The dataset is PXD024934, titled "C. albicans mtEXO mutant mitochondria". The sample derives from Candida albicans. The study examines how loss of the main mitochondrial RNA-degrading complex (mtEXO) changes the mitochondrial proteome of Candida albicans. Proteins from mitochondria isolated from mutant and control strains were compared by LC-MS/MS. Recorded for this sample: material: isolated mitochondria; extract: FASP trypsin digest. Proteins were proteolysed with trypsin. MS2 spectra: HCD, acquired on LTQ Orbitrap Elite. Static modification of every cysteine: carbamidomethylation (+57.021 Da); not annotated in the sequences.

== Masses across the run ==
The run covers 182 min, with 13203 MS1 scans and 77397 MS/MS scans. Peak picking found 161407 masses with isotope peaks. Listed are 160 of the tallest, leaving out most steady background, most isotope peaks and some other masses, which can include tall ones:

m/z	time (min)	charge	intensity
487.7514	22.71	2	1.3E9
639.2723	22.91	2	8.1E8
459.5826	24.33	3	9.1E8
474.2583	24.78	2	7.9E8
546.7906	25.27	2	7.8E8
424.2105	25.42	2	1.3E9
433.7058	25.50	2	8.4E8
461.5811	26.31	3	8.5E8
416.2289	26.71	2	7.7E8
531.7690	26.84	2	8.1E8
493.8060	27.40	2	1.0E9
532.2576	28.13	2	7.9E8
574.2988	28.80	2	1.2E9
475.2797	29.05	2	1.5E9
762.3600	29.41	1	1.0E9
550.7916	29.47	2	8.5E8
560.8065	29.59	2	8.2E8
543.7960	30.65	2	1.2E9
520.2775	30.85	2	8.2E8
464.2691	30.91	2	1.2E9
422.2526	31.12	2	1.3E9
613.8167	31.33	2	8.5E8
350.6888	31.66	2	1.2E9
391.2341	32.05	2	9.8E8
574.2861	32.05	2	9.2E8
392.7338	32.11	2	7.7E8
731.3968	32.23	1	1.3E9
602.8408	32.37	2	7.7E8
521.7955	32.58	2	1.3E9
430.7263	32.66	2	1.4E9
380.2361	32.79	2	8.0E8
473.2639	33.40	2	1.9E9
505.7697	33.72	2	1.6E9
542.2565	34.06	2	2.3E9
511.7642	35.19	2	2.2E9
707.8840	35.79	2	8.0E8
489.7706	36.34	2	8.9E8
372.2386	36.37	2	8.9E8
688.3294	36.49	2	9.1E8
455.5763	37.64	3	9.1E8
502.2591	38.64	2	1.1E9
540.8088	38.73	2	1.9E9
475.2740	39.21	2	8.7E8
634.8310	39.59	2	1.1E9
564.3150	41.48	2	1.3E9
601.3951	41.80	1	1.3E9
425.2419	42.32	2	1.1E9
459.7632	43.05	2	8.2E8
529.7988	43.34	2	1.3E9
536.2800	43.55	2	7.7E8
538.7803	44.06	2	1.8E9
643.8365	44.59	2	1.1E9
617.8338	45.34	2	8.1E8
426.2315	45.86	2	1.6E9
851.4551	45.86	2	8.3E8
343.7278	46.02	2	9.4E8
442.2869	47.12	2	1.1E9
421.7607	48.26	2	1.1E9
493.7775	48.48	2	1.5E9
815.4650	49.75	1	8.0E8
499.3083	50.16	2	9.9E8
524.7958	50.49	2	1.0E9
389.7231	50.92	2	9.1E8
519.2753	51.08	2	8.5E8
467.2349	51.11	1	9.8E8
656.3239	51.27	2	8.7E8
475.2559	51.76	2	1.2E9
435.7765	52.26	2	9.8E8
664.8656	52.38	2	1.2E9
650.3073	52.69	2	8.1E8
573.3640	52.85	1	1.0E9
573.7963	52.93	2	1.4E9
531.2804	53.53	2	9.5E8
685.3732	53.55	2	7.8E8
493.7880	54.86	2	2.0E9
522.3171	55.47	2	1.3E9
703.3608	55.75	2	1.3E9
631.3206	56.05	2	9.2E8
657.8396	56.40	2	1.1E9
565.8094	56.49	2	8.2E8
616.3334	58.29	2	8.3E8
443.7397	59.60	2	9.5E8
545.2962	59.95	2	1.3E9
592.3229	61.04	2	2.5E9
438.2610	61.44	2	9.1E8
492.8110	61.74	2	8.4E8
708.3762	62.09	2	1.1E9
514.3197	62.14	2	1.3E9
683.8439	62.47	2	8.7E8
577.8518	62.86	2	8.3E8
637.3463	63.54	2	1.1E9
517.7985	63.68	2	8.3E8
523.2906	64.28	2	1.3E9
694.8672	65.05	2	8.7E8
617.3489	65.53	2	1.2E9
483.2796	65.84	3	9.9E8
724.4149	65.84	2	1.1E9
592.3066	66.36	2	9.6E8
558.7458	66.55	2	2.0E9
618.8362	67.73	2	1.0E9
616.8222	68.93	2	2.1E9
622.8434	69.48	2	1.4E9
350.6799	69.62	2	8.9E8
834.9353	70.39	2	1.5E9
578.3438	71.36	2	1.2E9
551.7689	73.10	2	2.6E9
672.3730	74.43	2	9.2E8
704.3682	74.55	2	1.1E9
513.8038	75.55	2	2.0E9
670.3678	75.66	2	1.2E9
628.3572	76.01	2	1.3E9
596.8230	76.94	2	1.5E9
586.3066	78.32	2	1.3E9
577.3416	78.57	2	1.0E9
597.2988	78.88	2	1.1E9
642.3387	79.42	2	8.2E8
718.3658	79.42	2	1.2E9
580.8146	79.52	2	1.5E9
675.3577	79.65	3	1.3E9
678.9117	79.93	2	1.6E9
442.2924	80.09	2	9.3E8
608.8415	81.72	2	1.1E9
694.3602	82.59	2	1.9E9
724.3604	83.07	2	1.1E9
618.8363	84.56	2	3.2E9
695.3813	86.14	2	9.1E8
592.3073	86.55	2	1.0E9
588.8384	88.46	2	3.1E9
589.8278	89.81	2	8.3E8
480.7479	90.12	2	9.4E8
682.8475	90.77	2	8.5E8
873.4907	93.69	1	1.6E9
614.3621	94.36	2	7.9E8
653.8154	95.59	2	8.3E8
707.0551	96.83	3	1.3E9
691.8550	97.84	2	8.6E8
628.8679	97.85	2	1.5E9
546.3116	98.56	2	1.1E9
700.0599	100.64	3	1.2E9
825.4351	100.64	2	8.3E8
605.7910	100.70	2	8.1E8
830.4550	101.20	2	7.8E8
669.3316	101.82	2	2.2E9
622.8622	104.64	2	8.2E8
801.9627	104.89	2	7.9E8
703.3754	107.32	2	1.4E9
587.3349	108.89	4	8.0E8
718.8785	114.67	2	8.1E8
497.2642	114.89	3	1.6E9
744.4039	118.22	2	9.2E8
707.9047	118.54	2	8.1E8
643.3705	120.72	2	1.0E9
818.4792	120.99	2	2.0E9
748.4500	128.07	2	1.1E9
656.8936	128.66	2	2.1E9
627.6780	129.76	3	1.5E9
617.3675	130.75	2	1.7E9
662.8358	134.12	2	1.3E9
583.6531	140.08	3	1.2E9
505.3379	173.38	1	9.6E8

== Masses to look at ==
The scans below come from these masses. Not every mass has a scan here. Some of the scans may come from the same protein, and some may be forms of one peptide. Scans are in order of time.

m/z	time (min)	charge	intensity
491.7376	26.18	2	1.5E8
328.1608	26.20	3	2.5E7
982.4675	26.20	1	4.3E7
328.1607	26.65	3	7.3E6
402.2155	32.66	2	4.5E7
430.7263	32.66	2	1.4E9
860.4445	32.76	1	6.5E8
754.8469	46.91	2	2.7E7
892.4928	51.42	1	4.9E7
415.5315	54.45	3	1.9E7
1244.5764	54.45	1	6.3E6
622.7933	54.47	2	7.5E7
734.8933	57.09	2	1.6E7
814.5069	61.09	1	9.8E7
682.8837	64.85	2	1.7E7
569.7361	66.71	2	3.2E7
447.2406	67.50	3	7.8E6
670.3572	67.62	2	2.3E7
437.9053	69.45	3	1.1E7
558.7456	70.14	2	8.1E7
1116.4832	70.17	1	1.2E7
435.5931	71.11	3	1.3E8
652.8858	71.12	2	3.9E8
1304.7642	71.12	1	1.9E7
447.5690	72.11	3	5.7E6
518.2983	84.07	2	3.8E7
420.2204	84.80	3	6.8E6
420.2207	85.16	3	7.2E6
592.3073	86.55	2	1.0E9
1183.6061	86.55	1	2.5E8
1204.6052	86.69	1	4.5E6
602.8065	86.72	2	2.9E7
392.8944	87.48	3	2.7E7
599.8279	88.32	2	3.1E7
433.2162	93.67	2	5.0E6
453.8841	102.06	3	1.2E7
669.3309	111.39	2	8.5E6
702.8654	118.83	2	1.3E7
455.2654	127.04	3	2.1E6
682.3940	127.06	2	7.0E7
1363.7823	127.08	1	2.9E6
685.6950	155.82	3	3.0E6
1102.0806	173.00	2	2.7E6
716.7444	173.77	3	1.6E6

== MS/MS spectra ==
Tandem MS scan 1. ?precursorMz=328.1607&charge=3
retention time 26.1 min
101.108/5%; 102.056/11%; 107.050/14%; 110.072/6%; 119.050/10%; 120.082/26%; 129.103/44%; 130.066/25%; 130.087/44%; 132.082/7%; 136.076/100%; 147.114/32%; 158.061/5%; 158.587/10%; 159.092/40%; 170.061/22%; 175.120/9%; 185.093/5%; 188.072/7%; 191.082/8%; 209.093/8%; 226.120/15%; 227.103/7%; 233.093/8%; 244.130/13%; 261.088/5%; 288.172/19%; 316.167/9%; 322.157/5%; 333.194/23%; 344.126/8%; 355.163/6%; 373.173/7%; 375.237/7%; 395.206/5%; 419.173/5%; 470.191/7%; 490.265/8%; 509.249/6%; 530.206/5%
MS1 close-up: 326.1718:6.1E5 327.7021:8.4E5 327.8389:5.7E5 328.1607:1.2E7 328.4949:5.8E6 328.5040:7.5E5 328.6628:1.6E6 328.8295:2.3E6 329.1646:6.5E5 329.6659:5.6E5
Ion assignments:
147.114 y1
333.194 y2
244.130 b2
373.173 b3
129.103 y1-H2O
130.087 y1-NH3
316.167 y2-NH3
158.587 y2-NH3²⁺
419.173 y6-NH3²⁺
226.120 b2-H2O
227.103 b2-NH3
355.163 b3-H2O
470.191 b4-NH3
101.108 a1
322.157 prec-H2O³⁺
102.056 E immonium
136.076 Y immonium
159.092 W immonium
Peptide: KDENYWK
Certainty: 99%
Lower-ranked matches: nothing close
Protein: ADP/ATP translocase (PET9, Q5A516)

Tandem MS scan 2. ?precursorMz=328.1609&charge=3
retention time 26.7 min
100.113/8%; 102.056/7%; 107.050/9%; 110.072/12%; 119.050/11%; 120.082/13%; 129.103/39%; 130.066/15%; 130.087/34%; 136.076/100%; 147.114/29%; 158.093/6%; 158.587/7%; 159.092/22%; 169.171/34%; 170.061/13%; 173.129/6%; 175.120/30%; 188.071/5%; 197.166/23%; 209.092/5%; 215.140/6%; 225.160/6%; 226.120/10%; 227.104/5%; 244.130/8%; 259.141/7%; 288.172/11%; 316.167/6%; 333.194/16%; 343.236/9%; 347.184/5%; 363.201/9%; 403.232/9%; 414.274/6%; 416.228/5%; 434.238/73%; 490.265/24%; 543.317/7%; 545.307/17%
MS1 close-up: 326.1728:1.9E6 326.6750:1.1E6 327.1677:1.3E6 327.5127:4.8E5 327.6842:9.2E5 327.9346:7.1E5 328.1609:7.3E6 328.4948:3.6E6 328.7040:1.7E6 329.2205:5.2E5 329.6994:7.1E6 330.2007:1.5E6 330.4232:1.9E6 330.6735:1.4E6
The same precursor as scan 1. Shared peaks include scan 1's b2, y1 and y2.
Ion assignments:
147.114 y1
333.194 y2
244.130 b2
129.103 y1-H2O
130.087 y1-NH3
316.167 y2-NH3
158.587 y2-NH3²⁺
226.120 b2-H2O
227.104 b2-NH3
102.056 E immonium
136.076 Y immonium
159.092 W immonium
Peptide: KDENYWK
Certainty: 98%
Lower-ranked matches: nothing close
Protein: ADP/ATP translocase (PET9, Q5A516)

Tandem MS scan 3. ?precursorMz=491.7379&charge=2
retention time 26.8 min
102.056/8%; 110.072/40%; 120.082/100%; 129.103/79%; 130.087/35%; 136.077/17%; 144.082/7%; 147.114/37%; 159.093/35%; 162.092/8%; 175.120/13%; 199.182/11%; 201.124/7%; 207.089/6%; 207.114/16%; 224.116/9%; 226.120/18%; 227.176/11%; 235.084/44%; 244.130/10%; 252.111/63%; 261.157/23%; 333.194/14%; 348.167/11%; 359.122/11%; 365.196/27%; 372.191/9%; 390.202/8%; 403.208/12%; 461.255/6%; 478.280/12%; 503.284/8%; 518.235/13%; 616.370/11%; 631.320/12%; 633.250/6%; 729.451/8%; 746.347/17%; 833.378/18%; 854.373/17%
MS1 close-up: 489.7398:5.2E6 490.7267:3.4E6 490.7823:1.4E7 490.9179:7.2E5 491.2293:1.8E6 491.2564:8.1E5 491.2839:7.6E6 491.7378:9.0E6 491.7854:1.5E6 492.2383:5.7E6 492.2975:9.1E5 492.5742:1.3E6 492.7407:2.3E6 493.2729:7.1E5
The same neutral mass as scan 2, at another charge and at about the same time. Shared peaks include scan 2's b2, y1 and y2.
Ion assignments:
147.114 y1
333.194 y2
854.373 y6
244.130 b2
129.103 y1-H2O
130.087 y1-NH3
226.120 b2-H2O
633.250 b5-NH3
359.122 internal DEN
102.056 E immonium
136.077 Y immonium
159.093 W immonium
Peptide: KDENYWK
Certainty: 99%
Lower-ranked matches: nothing close
Protein: ADP/ATP translocase (PET9, Q5A516)
Probable co-eluting peptide: NHILIENK, charge 2, m/z 490.78; its peaks: b2 252.111, y2 261.157, b3 365.196, b4 478.280, y4 503.284, y5 616.370, y6 729.451

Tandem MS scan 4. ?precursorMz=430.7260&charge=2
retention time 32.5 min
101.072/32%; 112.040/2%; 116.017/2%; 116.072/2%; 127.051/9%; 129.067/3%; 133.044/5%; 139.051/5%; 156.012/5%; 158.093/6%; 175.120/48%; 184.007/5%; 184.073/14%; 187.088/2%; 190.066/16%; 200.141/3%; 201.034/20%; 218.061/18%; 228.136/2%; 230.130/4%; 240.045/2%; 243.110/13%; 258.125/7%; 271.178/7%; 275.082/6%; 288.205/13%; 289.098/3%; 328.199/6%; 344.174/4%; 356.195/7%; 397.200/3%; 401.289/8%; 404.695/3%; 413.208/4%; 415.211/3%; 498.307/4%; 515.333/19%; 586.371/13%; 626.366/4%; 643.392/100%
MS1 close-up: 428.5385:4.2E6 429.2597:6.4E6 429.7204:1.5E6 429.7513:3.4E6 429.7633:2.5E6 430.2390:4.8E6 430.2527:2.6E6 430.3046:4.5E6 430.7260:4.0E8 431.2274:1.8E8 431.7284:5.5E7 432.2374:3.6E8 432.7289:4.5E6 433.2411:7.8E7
Ion assignments:
175.120 y1
288.205 y2
401.289 y3
515.333 y4
586.371 y5
643.392 y6
218.061 b2
275.082 b3
158.093 y1-NH3
271.178 y2-NH3
498.307 y4-NH3
626.366 y6-NH3
190.066 a2
101.072 internal GA-CO
129.067 internal GA
200.141 internal NI-CO
228.136 internal NI
243.110 internal GAN
289.098 internal CGA
356.195 internal GANI
133.044 C(cam) immonium
Peptide: GCGANILR
Certainty: 99%
Lower-ranked matches: nothing close
Protein: ADP/ATP translocase (PET9, Q5A516)

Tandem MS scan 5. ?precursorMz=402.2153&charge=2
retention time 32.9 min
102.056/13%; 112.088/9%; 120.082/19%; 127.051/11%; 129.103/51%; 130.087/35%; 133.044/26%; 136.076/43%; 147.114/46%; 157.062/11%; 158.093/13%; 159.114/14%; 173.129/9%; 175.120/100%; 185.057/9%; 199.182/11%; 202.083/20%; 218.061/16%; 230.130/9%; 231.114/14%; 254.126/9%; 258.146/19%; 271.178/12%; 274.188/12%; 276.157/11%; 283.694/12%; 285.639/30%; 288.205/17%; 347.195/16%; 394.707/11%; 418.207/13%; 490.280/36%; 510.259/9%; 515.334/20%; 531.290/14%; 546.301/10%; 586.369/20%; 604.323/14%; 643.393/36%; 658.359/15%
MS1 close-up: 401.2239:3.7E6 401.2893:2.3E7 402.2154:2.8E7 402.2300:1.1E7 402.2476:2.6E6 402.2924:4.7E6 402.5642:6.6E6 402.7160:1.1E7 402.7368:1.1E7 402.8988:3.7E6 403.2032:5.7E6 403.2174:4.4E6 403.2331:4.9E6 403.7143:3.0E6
Against scan 4, this peptide measures about 57.02 Da lighter. The two peak together, so the shorter may have broken off the longer in the ion source. The peaks in common include that scan's y1, y2, y4, y5 and y6. Shifted by that mass: that scan's b3 to 218.061 (b2 here).
Ion assignments:
175.120 y1
288.205 y2
515.334 y4
586.369 y5
643.393 y6
218.061 b2
158.093 y1-NH3
271.178 y2-NH3
133.044 a1
112.088 R-NH3 immonium
Peptide: CGANILR
Certainty: 98%
Lower-ranked matches: nothing close
Protein: ADP/ATP translocase (PET9, Q5A516)

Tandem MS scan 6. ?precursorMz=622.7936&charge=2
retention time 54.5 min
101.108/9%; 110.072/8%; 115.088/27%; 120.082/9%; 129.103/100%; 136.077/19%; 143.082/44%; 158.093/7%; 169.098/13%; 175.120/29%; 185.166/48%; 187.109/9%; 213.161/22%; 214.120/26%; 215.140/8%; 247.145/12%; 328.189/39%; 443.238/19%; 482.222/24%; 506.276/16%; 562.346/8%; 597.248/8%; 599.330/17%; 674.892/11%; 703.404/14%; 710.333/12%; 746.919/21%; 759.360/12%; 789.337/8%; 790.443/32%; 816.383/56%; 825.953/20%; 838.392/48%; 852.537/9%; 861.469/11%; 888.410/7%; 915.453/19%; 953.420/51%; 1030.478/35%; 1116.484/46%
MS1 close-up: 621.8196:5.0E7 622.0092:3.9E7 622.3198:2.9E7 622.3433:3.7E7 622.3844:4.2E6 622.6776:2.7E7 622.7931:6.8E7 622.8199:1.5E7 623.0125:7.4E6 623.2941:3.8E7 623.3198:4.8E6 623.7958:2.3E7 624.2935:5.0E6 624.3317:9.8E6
Ion assignments:
175.120 y1
482.222 y3
597.248 y4
710.333 y5
838.392 y7
953.420 y8
1116.484 y9
158.093 y1-NH3
101.108 a1
120.082 F immonium
136.077 Y immonium
Peptide: KYDGALDCFR
Certainty: 99%
Lower-ranked matches: nothing close
Protein: ADP/ATP translocase (PET9, Q5A516)

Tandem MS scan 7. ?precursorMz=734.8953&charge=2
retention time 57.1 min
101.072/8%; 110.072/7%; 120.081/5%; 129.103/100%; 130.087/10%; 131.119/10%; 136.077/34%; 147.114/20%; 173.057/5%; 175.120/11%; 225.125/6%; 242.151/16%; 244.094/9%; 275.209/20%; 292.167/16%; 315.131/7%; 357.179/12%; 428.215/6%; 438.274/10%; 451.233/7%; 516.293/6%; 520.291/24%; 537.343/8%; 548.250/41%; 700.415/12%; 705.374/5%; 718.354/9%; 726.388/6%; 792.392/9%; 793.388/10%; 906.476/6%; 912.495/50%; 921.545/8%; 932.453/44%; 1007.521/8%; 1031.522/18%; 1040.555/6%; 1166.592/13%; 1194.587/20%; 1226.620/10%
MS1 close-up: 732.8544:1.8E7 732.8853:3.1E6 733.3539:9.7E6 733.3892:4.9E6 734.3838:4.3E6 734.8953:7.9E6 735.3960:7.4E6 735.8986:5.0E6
Ion assignments:
147.114 y1
275.209 y2
438.274 y3
537.343 y4
921.545 y8
548.250 b4
718.354 b6
932.453 b8
1031.522 b9
1194.587 b10
129.103 y1-H2O
130.087 y1-NH3
1166.592 a10
726.388 prec-NH3²⁺
173.057 internal N[+0.9840]G
292.167 internal YK
120.081 F immonium
136.077 Y immonium
Peptide: REFN[+0.9840]GLVDVYKK
Certainty: 99%
Lower-ranked matches: nothing close
Protein: ADP/ATP translocase (PET9, Q5A516)

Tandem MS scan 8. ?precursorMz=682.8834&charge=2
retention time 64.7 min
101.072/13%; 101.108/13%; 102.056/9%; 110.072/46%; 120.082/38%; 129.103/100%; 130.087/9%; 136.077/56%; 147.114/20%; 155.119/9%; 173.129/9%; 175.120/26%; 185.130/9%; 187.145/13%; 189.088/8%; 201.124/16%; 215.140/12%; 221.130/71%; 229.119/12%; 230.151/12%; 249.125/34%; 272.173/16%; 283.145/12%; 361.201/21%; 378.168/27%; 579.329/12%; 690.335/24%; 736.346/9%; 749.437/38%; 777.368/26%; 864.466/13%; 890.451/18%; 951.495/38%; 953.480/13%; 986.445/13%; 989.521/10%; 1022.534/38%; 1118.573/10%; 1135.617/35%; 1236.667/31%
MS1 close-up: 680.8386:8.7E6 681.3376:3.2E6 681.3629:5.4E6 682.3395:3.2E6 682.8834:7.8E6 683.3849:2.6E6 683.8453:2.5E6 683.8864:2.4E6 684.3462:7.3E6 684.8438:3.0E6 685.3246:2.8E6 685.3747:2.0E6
Ion assignments:
175.120 y1
579.329 y5
749.437 y7
864.466 y8
951.495 y9
1022.534 y10
1135.617 y11
1236.667 y12
230.151 b2
101.108 a1
136.077 Y immonium
Peptide: KTLASDGIAGLYR
Certainty: 99%
Lower-ranked matches: nothing close
Protein: ADP/ATP translocase (PET9, Q5A516)

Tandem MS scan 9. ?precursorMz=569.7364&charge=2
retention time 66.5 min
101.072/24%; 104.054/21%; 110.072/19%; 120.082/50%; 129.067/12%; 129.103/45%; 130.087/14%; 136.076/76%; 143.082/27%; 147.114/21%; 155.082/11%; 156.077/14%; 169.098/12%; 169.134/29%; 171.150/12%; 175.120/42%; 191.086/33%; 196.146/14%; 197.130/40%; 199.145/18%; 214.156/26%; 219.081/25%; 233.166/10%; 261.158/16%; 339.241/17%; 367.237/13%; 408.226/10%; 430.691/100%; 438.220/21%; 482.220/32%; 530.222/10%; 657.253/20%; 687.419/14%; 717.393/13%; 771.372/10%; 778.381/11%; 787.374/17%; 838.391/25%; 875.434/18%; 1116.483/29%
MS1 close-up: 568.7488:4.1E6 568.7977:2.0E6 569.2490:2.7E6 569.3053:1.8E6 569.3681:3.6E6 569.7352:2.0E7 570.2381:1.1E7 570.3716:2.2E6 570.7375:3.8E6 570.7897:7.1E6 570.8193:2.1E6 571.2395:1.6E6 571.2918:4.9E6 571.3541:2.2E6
Ion assignments: none made
Peptide: no peptide assigned

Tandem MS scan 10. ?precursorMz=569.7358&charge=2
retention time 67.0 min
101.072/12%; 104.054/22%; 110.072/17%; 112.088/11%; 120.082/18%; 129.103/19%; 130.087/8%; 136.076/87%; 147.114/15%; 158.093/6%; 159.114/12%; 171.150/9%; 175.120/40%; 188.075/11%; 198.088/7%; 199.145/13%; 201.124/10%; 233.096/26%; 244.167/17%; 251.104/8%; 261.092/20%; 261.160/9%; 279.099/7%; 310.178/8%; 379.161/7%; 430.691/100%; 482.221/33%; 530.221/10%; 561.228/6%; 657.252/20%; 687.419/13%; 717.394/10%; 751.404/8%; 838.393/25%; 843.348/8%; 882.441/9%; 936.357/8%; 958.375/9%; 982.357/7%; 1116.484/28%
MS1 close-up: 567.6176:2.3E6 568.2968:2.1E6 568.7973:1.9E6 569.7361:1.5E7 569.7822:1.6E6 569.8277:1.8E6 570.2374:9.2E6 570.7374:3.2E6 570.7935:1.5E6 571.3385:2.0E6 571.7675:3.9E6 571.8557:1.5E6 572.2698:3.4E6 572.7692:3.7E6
Ion assignments:
175.120 y1
482.221 y3
838.393 y7
657.252 b6
158.093 y1-NH3
958.375 y8-NH3
561.228 prec-NH3²⁺
379.161 internal D[+21.9819]GAL
112.088 R-NH3 immonium
120.082 F immonium
136.076 Y immonium
Peptide: YDGALDCFR, carrying a sodium ion in place of a proton (+21.982 Da) at an undetermined site
Certainty: 25%
Lower-ranked matches: nothing close
Protein: ADP/ATP translocase (PET9, Q5A516), if the peptide is right

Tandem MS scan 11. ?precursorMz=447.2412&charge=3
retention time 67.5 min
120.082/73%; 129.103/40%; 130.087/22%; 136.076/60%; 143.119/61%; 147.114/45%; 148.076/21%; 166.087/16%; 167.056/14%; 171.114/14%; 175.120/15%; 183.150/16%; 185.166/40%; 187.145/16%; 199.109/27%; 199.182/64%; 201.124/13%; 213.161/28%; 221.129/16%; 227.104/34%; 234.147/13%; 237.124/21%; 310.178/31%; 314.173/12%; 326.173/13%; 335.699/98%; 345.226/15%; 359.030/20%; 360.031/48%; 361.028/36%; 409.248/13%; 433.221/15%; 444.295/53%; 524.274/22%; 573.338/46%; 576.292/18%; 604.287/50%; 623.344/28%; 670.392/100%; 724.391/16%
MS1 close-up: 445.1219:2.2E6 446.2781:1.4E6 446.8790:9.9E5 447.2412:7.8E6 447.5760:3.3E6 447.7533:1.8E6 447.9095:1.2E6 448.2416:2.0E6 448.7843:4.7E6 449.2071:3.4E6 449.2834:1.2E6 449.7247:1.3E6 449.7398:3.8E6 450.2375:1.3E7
Ion assignments:
147.114 y1
310.178 y2
409.248 y3
524.274 y4
623.344 y5
433.221 b3
604.287 b5
129.103 y1-H2O
130.087 y1-NH3
576.292 a5
314.173 internal VDV
120.082 F immonium
136.076 Y immonium
Peptide: REFNGLVDVYK
Certainty: 99%
Lower-ranked matches: nothing close
Protein: ADP/ATP translocase (PET9, Q5A516)

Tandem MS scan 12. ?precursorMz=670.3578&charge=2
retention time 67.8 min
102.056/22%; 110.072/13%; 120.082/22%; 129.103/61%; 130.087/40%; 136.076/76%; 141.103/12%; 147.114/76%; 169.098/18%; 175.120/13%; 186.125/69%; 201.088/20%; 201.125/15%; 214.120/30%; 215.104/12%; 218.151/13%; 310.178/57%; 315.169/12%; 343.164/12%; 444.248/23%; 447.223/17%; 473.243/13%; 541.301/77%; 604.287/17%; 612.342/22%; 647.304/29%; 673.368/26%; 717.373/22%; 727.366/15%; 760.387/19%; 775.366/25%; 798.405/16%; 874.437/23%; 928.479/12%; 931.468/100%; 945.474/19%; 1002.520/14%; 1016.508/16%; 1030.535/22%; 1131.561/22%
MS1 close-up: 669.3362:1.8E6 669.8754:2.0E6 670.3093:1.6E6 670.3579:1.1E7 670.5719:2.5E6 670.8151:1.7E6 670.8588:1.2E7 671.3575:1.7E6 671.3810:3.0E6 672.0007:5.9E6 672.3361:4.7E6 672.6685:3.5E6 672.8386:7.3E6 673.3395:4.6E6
Same neutral mass as scan 11, in a different charge state and at about the same time. Shared peaks include that scan's b5, y1 and y2.
Ion assignments:
147.114 y1
310.178 y2
604.287 b5
717.373 b6
931.468 b8
1030.535 b9
129.103 y1-H2O
130.087 y1-NH3
102.056 E immonium
120.082 F immonium
136.076 Y immonium
Peptide: REFNGLVDVYK
Certainty: 99%
Lower-ranked matches: nothing close
Protein: ADP/ATP translocase (PET9, Q5A516)

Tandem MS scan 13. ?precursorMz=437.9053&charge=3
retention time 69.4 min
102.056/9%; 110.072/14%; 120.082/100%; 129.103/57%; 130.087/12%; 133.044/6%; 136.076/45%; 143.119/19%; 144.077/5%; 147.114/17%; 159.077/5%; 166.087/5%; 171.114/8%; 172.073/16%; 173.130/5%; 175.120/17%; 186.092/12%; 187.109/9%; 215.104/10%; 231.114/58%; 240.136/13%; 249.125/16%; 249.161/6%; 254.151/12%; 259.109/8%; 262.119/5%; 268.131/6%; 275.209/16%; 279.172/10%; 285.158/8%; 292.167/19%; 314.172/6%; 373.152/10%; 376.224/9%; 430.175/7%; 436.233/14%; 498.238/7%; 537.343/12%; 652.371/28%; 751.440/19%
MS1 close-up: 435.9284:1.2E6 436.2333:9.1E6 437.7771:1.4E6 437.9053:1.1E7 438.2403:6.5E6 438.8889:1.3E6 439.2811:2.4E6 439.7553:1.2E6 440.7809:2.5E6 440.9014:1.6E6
Against scan 7, this peptide measures about 157.08 Da lighter. Recurring here: that scan's y1, y2 and y4.
Ion assignments:
147.114 y1
275.209 y2
537.343 y4
652.371 y5
751.440 y6
376.224 y6²⁺
129.103 y1-H2O
130.087 y1-NH3
259.109 b2-H2O
373.152 b3-H2O
430.175 b4-H2O
102.056 a1
249.125 a2
143.119 internal GL-CO
144.077 internal NG-CO
171.114 internal GL
172.073 internal NG
187.109 internal VD-CO
215.104 internal VD
262.119 internal FN
285.158 internal NGL
292.167 internal YK
314.172 internal VDV
120.082 F immonium
136.076 Y immonium
Peptide: EFNGLVDVYKK
Certainty: 99%
Lower-ranked matches: nothing close
Protein: ADP/ATP translocase (PET9, Q5A516)

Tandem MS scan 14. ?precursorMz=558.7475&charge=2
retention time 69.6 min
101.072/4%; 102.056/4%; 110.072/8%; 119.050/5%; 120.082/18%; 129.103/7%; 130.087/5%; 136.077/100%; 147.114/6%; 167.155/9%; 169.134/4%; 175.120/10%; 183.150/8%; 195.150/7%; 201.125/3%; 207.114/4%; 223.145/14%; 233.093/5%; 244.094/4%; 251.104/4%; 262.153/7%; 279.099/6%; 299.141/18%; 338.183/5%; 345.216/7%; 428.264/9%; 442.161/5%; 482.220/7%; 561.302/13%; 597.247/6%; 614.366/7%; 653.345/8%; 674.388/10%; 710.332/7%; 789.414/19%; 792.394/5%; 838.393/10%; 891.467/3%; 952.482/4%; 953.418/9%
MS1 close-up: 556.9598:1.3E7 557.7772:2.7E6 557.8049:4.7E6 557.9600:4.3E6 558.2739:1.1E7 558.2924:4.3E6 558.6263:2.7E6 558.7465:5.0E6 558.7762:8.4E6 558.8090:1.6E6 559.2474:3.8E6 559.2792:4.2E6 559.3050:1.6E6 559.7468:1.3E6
Against scan 6, this peptide measures about 128.09 Da lighter. Shared peaks include scan 6's y1, y3, y4, y5, y7 and y8.
Ion assignments:
175.120 y1
482.220 y3
597.247 y4
710.332 y5
838.393 y7
953.418 y8
279.099 b2
251.104 a2
244.094 internal DGA
120.082 F immonium
136.077 Y immonium
Peptide: YDGALDCFR
Certainty: 99%
Lower-ranked matches: nothing close
Protein: ADP/ATP translocase (PET9, Q5A516)
Probable co-eluting peptide: YYDLGIESR, charge 2, m/z 558.27; its peaks: y2 262.153, b3 442.161, y5 561.302, y6 674.388, y7 789.414, y8 952.482

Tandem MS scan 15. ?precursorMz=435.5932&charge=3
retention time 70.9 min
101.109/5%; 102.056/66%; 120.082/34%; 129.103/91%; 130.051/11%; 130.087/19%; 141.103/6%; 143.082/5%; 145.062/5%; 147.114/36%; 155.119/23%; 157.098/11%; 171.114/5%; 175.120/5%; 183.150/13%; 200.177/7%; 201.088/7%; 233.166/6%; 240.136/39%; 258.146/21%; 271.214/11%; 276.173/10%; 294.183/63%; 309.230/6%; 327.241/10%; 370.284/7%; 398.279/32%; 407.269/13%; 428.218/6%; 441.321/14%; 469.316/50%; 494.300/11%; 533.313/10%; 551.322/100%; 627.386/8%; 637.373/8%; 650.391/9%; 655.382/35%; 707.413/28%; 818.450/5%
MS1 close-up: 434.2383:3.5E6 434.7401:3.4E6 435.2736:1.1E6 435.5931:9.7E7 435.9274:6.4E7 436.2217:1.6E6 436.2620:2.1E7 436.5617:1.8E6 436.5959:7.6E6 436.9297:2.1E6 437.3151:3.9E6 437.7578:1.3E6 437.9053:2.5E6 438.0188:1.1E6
Ion assignments:
147.114 y1
294.183 y2
407.269 y3
494.300 y4
551.322 y5
650.391 y6
707.413 y7
327.241 b3
398.279 b4
469.316 b5
655.382 b7
129.103 y1-H2O
130.087 y1-NH3
276.173 y2-H2O
533.313 y5-H2O
818.450 y8-H2O
309.230 b3-H2O
155.119 b3-H2O²⁺
637.373 b7-H2O
101.109 a1
200.177 a2
370.284 a4
441.321 a5
627.386 a7
143.082 internal AA
145.062 internal GS
157.098 internal GV
171.114 internal VA
201.088 internal AE
240.136 internal GSL-H2O
258.146 internal GSL
102.056 E immonium
120.082 F immonium
Peptide: KVVAAEGVGSLFK
Certainty: 99%
Lower-ranked matches: nothing close
Protein: ADP/ATP translocase (PET9, Q5A516)

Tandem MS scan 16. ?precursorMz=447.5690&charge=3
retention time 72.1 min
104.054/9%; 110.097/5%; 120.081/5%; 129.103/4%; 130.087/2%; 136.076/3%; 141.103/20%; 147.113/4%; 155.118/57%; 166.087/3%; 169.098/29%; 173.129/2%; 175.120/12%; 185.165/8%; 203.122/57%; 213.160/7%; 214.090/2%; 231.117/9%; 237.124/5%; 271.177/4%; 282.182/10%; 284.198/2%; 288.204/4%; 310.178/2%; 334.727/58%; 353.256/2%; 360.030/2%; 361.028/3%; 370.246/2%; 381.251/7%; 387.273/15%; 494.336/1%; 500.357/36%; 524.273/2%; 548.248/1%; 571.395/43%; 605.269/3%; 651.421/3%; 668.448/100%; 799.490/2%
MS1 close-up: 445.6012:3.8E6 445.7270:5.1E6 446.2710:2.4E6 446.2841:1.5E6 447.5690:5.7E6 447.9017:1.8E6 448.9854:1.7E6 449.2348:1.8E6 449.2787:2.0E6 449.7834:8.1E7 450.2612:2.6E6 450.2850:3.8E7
Relative to scan 11, the neutral mass is about 0.98 Da heavier. Recurring here: that scan's y1, y2 and y4. Shifted by that mass: that scan's b5 to 605.269.
Ion assignments:
147.113 y1
310.178 y2
524.273 y4
548.248 b4
605.269 b5
129.103 y1-H2O
130.087 y1-NH3
120.081 F immonium
136.076 Y immonium
Peptide: REFN[+0.9840]GLVDVYK
Certainty: 70%
Lower-ranked matches: VMRHTRSYYK (confidence 5%)
Different peptides fit this precursor.
Protein: ADP/ATP translocase (PET9, Q5A516), if the peptide is right

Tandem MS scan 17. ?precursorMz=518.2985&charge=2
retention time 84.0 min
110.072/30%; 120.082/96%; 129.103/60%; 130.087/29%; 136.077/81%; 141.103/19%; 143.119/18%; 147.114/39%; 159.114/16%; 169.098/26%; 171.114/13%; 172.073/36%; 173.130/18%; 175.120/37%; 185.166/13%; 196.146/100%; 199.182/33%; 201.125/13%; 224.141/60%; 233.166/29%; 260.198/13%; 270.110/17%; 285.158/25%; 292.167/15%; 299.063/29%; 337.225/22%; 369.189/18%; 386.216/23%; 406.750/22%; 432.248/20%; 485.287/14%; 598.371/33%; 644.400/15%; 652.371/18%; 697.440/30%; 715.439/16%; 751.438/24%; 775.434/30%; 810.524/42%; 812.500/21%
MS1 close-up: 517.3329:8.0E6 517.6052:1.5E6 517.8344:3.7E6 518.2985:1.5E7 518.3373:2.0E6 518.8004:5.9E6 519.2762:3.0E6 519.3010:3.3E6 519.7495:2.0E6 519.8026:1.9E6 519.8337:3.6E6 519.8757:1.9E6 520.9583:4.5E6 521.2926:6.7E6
Against scan 13, the neutral mass is about 276.11 Da lighter. The peaks in common include scan 13's y1, y5 and y6.
Ion assignments:
147.114 y1
652.371 y5
751.438 y6
172.073 b2
285.158 b3
129.103 y1-H2O
130.087 y1-NH3
136.077 Y immonium
Peptide: NGLVDVYKK
Certainty: 98%
Lower-ranked matches: nothing close
Protein: ADP/ATP translocase (PET9, Q5A516)

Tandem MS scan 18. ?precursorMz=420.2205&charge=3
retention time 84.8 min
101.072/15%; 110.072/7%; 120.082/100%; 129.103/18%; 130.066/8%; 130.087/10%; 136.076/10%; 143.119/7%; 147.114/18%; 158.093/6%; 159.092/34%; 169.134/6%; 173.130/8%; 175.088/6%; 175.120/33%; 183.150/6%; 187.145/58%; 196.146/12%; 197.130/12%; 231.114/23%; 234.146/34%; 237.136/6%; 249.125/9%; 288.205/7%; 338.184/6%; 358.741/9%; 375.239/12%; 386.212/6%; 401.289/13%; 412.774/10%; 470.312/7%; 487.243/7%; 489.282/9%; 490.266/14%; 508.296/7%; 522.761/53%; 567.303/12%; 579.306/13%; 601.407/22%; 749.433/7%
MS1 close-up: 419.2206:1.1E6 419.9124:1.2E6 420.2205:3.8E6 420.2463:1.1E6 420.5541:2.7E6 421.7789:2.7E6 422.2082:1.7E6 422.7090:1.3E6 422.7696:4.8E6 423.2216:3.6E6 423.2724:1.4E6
Ion assignments:
175.120 y1
338.184 y2
508.296 y4
749.433 y7
487.243 y9²⁺
522.761 y10²⁺
579.306 y11²⁺
158.093 y1-NH3
197.130 b2-H2O
187.145 a2
136.076 Y immonium
Peptide: TLASDGIAGLYR and a sodium ion in place of a proton (+21.982 Da), position not fixed by the fragments
Certainty: 90%
Lower-ranked matches: nothing close
Protein: ADP/ATP translocase (PET9, Q5A516)

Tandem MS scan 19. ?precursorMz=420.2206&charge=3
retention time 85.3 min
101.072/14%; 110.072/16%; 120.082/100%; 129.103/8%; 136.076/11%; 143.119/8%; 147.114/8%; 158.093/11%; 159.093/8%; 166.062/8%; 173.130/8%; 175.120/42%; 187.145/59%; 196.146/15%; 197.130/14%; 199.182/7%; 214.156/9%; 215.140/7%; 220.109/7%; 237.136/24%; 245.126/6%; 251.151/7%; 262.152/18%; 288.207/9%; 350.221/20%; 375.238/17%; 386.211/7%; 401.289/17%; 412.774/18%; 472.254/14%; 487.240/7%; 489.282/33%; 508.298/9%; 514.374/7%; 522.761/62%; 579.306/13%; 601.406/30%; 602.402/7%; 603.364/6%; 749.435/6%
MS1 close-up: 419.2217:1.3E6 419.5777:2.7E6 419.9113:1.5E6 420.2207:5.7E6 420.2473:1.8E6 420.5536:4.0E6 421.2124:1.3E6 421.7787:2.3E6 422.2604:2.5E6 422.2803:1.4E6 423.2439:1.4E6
Ion assignments:
175.120 y1
749.435 y7
487.240 y9²⁺
522.761 y10²⁺
579.306 y11²⁺
215.140 b2
158.093 y1-NH3
197.130 b2-H2O
187.145 a2
136.076 Y immonium
Peptide: TLASDGIAGLYR with a sodium ion in place of a proton (+21.982 Da) (unlocalised)
Certainty: 40%
Lower-ranked matches: nothing close
Protein: ADP/ATP translocase (PET9, Q5A516), if the peptide is right

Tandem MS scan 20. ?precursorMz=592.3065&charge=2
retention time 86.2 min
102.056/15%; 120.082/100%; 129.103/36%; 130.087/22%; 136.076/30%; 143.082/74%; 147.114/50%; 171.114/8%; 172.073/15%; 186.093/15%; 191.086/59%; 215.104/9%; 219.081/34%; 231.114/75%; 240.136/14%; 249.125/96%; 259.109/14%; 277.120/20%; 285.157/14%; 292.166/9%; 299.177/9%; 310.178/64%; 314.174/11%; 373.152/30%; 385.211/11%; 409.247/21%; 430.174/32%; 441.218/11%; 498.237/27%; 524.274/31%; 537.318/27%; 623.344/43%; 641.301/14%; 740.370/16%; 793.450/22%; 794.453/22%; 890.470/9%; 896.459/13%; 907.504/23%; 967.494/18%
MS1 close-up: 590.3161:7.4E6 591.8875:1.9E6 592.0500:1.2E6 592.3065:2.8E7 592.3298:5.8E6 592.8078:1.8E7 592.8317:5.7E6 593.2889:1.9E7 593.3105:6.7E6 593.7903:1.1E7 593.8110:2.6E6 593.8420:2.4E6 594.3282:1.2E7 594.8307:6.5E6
Against scan 13, the neutral mass is about 128.10 Da lighter. The peaks in common include that scan's y1. Moved by the same mass: scan 13's y4 to 409.247 (y3 here), y5 to 524.274 (y4 here), y6 to 623.344 (y5 here).
Ion assignments:
147.114 y1
310.178 y2
409.247 y3
524.274 y4
623.344 y5
793.450 y7
277.120 b2
129.103 y1-H2O
130.087 y1-NH3
292.166 y2-H2O
890.470 y8-NH3
259.109 b2-H2O
373.152 b3-H2O
430.174 b4-H2O
102.056 a1
249.125 a2
171.114 internal GL
172.073 internal NG
215.104 internal VD
285.157 internal NGL
314.174 internal VDV
385.211 internal GLVD
120.082 F immonium
136.076 Y immonium
794.453 y7 isotope
Peptide: EFNGLVDVYK
Certainty: 99%
Lower-ranked matches: nothing close
Protein: ADP/ATP translocase (PET9, Q5A516)
Probable co-eluting peptide: SMAGVVAEMYK, charge 2, m/z 593.29; its peaks: b2 219.081, y3 441.218, y5 641.301, y6 740.370, y8 896.459, y9 967.494

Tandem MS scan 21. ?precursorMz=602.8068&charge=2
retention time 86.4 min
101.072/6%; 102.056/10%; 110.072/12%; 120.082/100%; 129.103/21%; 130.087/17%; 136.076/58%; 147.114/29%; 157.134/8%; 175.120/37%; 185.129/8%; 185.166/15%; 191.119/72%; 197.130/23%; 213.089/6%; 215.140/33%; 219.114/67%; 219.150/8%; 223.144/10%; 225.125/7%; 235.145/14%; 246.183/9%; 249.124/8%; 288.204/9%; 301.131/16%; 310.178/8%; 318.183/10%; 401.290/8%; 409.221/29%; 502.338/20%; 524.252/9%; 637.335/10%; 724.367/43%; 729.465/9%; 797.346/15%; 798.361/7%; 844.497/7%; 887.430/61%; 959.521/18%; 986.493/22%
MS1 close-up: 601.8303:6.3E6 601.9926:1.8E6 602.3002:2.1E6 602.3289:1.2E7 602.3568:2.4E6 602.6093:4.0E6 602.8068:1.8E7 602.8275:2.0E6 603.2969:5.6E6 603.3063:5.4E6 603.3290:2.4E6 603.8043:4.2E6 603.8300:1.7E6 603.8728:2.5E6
Ion assignments:
175.120 y1
409.221 y3
524.252 y4
637.335 y5
724.367 y6
887.430 y7
986.493 y8
219.114 b2
318.183 b3
191.119 a2
120.082 F immonium
136.076 Y immonium
Peptide: AFVYSLDYAR
Certainty: 99%
Lower-ranked matches: nothing close
Protein: ADP/ATP translocase (PET9, Q5A516)

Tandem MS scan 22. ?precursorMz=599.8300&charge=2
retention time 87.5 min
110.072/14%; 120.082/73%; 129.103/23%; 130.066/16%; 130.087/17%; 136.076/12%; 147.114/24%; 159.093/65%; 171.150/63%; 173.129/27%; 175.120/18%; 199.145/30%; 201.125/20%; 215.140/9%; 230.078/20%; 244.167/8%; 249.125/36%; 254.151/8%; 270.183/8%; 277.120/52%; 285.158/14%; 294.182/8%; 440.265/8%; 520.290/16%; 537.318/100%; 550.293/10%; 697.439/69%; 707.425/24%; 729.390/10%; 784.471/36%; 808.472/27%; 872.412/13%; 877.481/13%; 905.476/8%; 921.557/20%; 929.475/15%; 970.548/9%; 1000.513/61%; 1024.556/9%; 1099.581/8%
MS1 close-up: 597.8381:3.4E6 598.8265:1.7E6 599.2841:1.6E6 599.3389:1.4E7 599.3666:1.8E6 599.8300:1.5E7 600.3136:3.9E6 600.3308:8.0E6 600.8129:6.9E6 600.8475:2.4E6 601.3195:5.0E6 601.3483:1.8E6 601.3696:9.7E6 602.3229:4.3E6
Ion assignments:
147.114 y1
294.182 y2
929.475 y9
1000.513 y10
1099.581 y11
550.293 y11²⁺
199.145 b2
270.183 b3
905.476 b10
129.103 y1-H2O
130.087 y1-NH3
171.150 a2
877.481 a10
120.082 F immonium
Peptide: VVAAEGVGSLFK with a sodium ion in place of a proton (+21.982 Da); the site is not settled
Certainty: 40%
Lower-ranked matches: nothing close
Protein: ADP/ATP translocase (PET9, Q5A516), if the peptide is right

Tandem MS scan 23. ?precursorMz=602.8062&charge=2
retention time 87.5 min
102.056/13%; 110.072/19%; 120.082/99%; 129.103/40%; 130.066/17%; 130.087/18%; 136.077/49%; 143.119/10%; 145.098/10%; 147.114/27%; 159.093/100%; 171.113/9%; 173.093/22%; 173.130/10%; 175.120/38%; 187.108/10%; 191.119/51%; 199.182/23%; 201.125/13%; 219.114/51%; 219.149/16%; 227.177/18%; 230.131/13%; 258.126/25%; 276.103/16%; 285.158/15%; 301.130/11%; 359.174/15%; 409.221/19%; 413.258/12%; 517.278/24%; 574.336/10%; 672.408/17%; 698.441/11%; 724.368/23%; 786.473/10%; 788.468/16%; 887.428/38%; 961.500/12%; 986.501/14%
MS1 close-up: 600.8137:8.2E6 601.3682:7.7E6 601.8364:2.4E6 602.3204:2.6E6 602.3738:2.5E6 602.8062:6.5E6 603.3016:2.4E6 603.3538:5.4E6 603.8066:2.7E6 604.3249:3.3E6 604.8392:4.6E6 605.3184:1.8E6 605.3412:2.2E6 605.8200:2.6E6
The same precursor as scan 21. Shared peaks include scan 21's b2, y1, y3, y6, y7 and y8.
Ion assignments:
175.120 y1
409.221 y3
724.368 y6
887.428 y7
986.501 y8
219.114 b2
191.119 a2
120.082 F immonium
136.077 Y immonium
Peptide: AFVYSLDYAR
Certainty: 99%
Lower-ranked matches: nothing close
Protein: ADP/ATP translocase (PET9, Q5A516)

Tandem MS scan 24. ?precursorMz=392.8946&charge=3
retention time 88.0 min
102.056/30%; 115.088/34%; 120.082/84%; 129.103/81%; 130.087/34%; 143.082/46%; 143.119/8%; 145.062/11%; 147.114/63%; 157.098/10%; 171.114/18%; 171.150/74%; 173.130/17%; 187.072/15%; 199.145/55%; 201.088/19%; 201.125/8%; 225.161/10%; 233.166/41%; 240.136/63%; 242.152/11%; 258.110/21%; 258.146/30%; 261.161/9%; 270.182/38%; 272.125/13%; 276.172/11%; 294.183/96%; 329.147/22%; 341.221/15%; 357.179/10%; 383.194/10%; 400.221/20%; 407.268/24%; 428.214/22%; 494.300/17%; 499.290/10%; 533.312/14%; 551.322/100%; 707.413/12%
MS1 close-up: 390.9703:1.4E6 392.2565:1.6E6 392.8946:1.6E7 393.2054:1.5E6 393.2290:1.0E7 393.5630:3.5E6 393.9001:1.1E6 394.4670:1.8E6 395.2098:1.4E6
Against scan 15, the neutral mass is about 128.10 Da lighter. Recurring here: scan 15's y1, y2, y3, y4, y5 and y7. Moved by the same mass: that scan's b3 to 199.145 (b2 here), b4 to 270.182 (b3 here), b5 to 341.221 (b4 here).
Ion assignments:
147.114 y1
294.183 y2
407.268 y3
494.300 y4
551.322 y5
707.413 y7
199.145 b2
270.182 b3
341.221 b4
129.103 y1-H2O
130.087 y1-NH3
276.172 y2-H2O
533.312 y5-H2O
171.150 a2
115.088 internal AA-CO
143.082 internal AA
143.119 internal VA-CO
145.062 internal GS
157.098 internal GV
171.114 internal VA
173.130 internal SL-CO
187.072 internal EG
201.088 internal AE
201.125 internal SL
233.166 internal LF-CO
240.136 internal GSL-H2O
242.152 internal VAA
258.110 internal AEG
258.146 internal GSL
261.161 internal LF
272.125 internal AAE
329.147 internal AAEG
357.179 internal AEGV
102.056 E immonium
120.082 F immonium
Peptide: VVAAEGVGSLFK
Certainty: 99%
Lower-ranked matches: nothing close
Protein: ADP/ATP translocase (PET9, Q5A516)

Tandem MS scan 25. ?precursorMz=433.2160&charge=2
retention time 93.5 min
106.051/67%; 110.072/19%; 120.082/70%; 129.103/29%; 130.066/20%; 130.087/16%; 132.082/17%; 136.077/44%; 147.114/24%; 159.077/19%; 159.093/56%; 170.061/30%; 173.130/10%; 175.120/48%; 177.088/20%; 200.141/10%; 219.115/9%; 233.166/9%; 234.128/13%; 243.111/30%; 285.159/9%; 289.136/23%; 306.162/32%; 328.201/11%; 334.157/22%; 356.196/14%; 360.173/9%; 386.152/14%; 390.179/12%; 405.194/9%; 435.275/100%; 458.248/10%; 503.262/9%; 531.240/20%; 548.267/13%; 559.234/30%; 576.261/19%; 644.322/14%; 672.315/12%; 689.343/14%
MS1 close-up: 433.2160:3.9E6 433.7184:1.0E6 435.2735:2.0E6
Ion assignments:
106.051 y1
177.088 y2
334.157 b2
405.194 b3
576.261 b5
689.343 b6
159.077 y2-H2O
559.234 b5-NH3
672.315 b6-NH3
306.162 a2
548.267 a5
243.111 internal AGN
285.159 internal GNL
356.196 internal AGNL
390.179 internal FAGN
120.082 F immonium
159.093 W immonium
Peptide: WFAGNLAS
Certainty: 98%
Lower-ranked matches: nothing close
Protein: ADP/ATP translocase (PET9, Q5A516)

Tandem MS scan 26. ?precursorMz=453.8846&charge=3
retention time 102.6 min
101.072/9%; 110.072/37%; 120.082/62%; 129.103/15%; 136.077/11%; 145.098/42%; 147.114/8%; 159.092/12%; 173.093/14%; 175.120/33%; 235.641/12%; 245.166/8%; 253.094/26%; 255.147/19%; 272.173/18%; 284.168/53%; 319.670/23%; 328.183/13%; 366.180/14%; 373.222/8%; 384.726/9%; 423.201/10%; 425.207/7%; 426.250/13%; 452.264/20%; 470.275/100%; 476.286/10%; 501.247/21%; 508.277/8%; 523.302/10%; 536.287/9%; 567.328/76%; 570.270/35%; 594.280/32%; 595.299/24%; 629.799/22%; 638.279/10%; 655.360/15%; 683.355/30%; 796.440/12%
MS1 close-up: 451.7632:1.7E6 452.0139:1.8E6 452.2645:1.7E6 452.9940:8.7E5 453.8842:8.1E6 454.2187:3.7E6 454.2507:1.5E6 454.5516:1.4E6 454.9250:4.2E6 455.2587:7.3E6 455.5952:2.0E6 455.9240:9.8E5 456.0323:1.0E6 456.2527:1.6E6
Ion assignments:
175.120 y1
595.299 y4
594.280 y10²⁺
629.799 y11²⁺
173.093 b2
145.098 a2
120.082 F immonium
159.092 W immonium
Peptide: TAADEGVVSFWR, carrying a sodium ion in place of a proton (+21.982 Da) at an undetermined site
Certainty: 40%
Lower-ranked matches: nothing close
Protein: ADP/ATP translocase (PET9, Q5A516), if the peptide is right

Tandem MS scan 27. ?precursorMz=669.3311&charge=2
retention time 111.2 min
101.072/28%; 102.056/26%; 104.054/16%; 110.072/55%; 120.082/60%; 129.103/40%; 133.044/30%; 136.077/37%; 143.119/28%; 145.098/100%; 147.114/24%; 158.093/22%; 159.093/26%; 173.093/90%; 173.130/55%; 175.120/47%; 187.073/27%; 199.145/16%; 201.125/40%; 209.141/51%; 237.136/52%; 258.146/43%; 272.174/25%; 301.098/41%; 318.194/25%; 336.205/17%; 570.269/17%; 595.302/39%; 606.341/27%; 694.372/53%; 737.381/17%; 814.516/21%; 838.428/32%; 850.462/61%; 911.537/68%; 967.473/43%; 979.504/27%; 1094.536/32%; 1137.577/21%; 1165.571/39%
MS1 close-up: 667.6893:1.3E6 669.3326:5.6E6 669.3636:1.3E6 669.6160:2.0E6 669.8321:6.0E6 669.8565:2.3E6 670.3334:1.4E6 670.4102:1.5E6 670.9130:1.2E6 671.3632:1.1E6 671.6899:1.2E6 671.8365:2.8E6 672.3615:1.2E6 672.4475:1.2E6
Ion assignments:
175.120 y1
595.302 y4
694.372 y5
850.462 y7
979.504 y8
1094.536 y9
1165.571 y10
173.093 b2
158.093 y1-NH3
145.098 a2
102.056 E immonium
120.082 F immonium
159.093 W immonium
Peptide: TAADEGVVSFWR
Certainty: 99%
Lower-ranked matches: nothing close
Protein: ADP/ATP translocase (PET9, Q5A516)

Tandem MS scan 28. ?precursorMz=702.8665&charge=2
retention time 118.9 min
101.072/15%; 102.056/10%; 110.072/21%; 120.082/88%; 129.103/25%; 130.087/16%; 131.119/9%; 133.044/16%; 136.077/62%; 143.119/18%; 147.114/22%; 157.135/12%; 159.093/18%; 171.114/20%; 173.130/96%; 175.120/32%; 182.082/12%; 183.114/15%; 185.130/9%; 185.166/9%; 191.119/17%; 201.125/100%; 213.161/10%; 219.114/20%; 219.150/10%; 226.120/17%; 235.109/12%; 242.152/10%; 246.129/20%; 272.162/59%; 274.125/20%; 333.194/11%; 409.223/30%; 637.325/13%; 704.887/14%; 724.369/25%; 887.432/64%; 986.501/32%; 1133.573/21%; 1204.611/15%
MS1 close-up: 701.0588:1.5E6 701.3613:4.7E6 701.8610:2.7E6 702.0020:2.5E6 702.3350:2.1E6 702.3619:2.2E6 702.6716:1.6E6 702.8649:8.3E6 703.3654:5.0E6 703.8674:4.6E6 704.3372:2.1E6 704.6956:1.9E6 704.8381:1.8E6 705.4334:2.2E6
Compared with scan 21, this peptide measures about 200.12 Da heavier. Shared peaks include that scan's y1, y3, y6, y7 and y8.
Ion assignments:
175.120 y1
409.223 y3
724.369 y6
887.432 y7
986.501 y8
1133.573 y9
1204.611 y10
201.125 b2
272.162 b3
183.114 b2-H2O
173.130 a2
157.135 internal LA-CO
185.130 internal LA
191.119 internal AF-CO
219.114 internal AF
235.109 internal YA
120.082 F immonium
136.077 Y immonium
Peptide: SLAFVYSLDYAR
Certainty: 99%
Lower-ranked matches: nothing close
Protein: ADP/ATP translocase (PET9, Q5A516)

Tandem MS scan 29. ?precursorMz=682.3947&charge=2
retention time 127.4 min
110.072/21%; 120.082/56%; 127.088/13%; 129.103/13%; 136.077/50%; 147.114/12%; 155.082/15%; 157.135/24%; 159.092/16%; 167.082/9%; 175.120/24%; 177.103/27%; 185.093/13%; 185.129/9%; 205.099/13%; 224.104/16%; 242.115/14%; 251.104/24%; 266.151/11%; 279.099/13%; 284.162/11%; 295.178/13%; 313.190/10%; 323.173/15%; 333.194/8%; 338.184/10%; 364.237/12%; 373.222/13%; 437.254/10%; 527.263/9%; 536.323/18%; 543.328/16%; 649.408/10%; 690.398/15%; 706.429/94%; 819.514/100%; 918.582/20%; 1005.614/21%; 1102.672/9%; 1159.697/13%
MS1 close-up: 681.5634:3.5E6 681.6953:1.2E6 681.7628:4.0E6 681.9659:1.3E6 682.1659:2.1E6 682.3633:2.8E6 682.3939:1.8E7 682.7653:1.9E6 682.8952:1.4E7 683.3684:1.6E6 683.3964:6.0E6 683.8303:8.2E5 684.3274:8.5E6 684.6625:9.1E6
Ion assignments:
175.120 y1
338.184 y2
437.254 y3
536.323 y4
649.408 y5
706.429 y6
819.514 y7
918.582 y8
1005.614 y9
1102.672 y10
1159.697 y11
205.099 b2
543.328 y10-NH3²⁺
527.263 b6-H2O
177.103 a2
127.088 internal GP-CO
155.082 internal GP
167.082 internal PS-H2O
185.093 internal PS
224.104 internal GPS-H2O
242.115 internal GPS
266.151 internal PSV-H2O
284.162 internal PSV
120.082 F immonium
136.077 Y immonium
Peptide: GFGPSVIGIVVYR
Certainty: 99%
Lower-ranked matches: nothing close
Protein: ADP/ATP translocase (PET9, Q5A516)

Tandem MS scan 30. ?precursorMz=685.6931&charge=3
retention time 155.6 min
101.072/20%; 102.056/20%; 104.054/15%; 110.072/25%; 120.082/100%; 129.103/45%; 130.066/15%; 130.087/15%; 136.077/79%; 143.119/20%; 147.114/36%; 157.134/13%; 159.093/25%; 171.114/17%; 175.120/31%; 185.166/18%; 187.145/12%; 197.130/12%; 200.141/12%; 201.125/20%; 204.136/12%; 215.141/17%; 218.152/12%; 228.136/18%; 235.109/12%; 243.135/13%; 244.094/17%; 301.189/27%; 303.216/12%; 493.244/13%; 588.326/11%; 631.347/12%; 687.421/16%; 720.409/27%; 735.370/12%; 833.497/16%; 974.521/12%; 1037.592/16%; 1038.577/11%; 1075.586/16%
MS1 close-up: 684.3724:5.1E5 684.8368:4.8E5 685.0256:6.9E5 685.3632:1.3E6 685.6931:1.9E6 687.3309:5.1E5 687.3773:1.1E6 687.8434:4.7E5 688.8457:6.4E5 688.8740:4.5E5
Ion assignments: none made
Peptide: no confident match

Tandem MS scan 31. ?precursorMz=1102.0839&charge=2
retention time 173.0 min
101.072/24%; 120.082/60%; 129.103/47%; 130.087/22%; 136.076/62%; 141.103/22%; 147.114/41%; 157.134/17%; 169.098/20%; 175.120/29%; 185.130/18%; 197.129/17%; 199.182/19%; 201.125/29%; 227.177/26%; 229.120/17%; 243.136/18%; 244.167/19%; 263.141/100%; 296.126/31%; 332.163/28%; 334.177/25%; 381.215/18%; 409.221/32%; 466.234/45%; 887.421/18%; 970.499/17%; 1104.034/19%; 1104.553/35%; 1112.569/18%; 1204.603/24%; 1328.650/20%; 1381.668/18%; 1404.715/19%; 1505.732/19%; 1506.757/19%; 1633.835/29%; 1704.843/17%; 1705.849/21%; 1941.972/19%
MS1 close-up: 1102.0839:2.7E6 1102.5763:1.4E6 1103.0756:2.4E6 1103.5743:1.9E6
Compared with scan 28, the neutral mass is about 798.43 Da heavier. The peaks in common include that scan's y1, y3, y7 and y10.
Ion assignments:
175.120 y1
409.221 y3
887.421 y7
1204.603 y10
1404.715 y12
1633.835 y15
1704.843 y16
185.130 b2
157.134 a2
244.167 a3
120.082 F immonium
136.076 Y immonium
1705.849 y16 isotope
Peptide: LASGGLAGATSLAFVYSLDYAR
Certainty: 90%
Lower-ranked matches: nothing close
Protein: ADP/ATP translocase (PET9, Q5A516)

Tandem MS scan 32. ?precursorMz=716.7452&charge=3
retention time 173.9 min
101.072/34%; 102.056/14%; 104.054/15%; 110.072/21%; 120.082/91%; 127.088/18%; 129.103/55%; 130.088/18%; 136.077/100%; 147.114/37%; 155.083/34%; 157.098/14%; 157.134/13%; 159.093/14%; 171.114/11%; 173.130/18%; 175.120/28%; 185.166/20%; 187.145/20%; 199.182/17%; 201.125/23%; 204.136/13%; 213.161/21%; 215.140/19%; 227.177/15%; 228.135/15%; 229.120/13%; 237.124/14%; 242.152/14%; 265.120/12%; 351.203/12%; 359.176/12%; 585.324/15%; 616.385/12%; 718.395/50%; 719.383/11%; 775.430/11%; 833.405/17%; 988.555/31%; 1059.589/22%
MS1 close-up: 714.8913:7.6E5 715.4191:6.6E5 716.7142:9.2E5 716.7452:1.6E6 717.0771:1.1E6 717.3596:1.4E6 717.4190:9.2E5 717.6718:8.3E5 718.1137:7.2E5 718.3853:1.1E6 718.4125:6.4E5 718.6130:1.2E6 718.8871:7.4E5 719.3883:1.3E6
Ion assignments:
147.114 y1
204.136 y2
351.203 y3
157.098 b2
228.135 b3
988.555 b11
130.088 y1-NH3
129.103 a2
171.114 internal VA
173.130 internal IS-CO
185.166 internal VI-CO
199.182 internal IL-CO
201.125 internal IS
213.161 internal VI
227.177 internal IL
242.152 internal QL
101.072 Q immonium
120.082 F immonium
136.077 Y immonium
Peptide: GVAGAGVISLYDQLQVILFGK
Certainty: 90%
Lower-ranked matches: nothing close
Protein: ADP/ATP translocase (PET9, Q5A516)

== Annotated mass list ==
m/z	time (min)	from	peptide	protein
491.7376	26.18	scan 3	KDENYWK	PET9
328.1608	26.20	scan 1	KDENYWK	PET9
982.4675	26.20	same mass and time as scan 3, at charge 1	KDENYWK	PET9
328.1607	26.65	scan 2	KDENYWK	PET9
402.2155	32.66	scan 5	CGANILR	PET9
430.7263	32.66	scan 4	GCGANILR	PET9
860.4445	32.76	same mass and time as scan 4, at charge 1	GCGANILR	PET9
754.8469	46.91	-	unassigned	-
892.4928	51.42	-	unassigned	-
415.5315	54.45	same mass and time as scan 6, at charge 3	KYDGALDCFR	PET9
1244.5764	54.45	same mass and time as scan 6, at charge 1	KYDGALDCFR	PET9
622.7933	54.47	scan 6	KYDGALDCFR	PET9
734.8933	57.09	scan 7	REFN[+0.9840]GLVDVYKK	PET9
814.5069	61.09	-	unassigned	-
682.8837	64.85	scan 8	KTLASDGIAGLYR	PET9
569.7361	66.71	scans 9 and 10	YDGALDCFR, carrying a sodium ion in place of a proton (+21.982 Da) at an undetermined site (only a guess)	PET9, if the peptide is right
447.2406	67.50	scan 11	REFNGLVDVYK	PET9
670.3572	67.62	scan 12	REFNGLVDVYK	PET9
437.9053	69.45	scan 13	EFNGLVDVYKK	PET9
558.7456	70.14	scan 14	YDGALDCFR	PET9
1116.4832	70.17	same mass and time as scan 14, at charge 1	YDGALDCFR	PET9
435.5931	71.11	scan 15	KVVAAEGVGSLFK	PET9
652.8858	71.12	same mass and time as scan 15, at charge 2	KVVAAEGVGSLFK	PET9
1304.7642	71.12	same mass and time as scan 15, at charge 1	KVVAAEGVGSLFK	PET9
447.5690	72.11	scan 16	REFN[+0.9840]GLVDVYK (uncertain)	PET9, if the peptide is right
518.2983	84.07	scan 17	NGLVDVYKK	PET9
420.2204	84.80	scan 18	TLASDGIAGLYR plus a sodium ion in place of a proton (+21.982 Da), site not determined	PET9
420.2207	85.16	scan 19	TLASDGIAGLYR + a sodium ion in place of a proton (+21.982 Da) (site open) (only a guess)	PET9, if the peptide is right
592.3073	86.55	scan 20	EFNGLVDVYK	PET9
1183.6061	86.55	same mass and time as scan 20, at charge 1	EFNGLVDVYK	PET9
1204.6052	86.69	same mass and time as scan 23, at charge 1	AFVYSLDYAR	PET9
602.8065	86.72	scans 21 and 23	AFVYSLDYAR	PET9
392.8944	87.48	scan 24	VVAAEGVGSLFK	PET9
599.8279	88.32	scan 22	VVAAEGVGSLFK, carrying a sodium ion in place of a proton (+21.982 Da) at an undetermined site (only a guess)	PET9, if the peptide is right
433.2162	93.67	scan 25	WFAGNLAS	PET9
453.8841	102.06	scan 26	TAADEGVVSFWR with a sodium ion in place of a proton (+21.982 Da) (unlocalised) (only a guess)	PET9, if the peptide is right
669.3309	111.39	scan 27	TAADEGVVSFWR	PET9
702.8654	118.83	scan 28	SLAFVYSLDYAR	PET9
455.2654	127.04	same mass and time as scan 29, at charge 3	GFGPSVIGIVVYR	PET9
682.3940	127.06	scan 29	GFGPSVIGIVVYR	PET9
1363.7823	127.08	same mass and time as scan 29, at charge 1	GFGPSVIGIVVYR	PET9
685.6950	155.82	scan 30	unassigned	-
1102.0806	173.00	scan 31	LASGGLAGATSLAFVYSLDYAR	PET9
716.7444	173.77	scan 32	GVAGAGVISLYDQLQVILFGK	PET9

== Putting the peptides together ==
- Scans 1, 2, 3, 4, 5, 6, 7, 8, 11, 12, 13, 14, 15, 17, 18, 20, 21, 23, 24, 25, 27, 28, 29, 31 and 32: 21 peptides of ADP/ATP translocase (PET9, Q5A516). These scans cover residues 60-71, 102-135, 151-187 and 247-298 of its 301 residues. Scans 10, 16, 19, 22 and 26 may belong here too.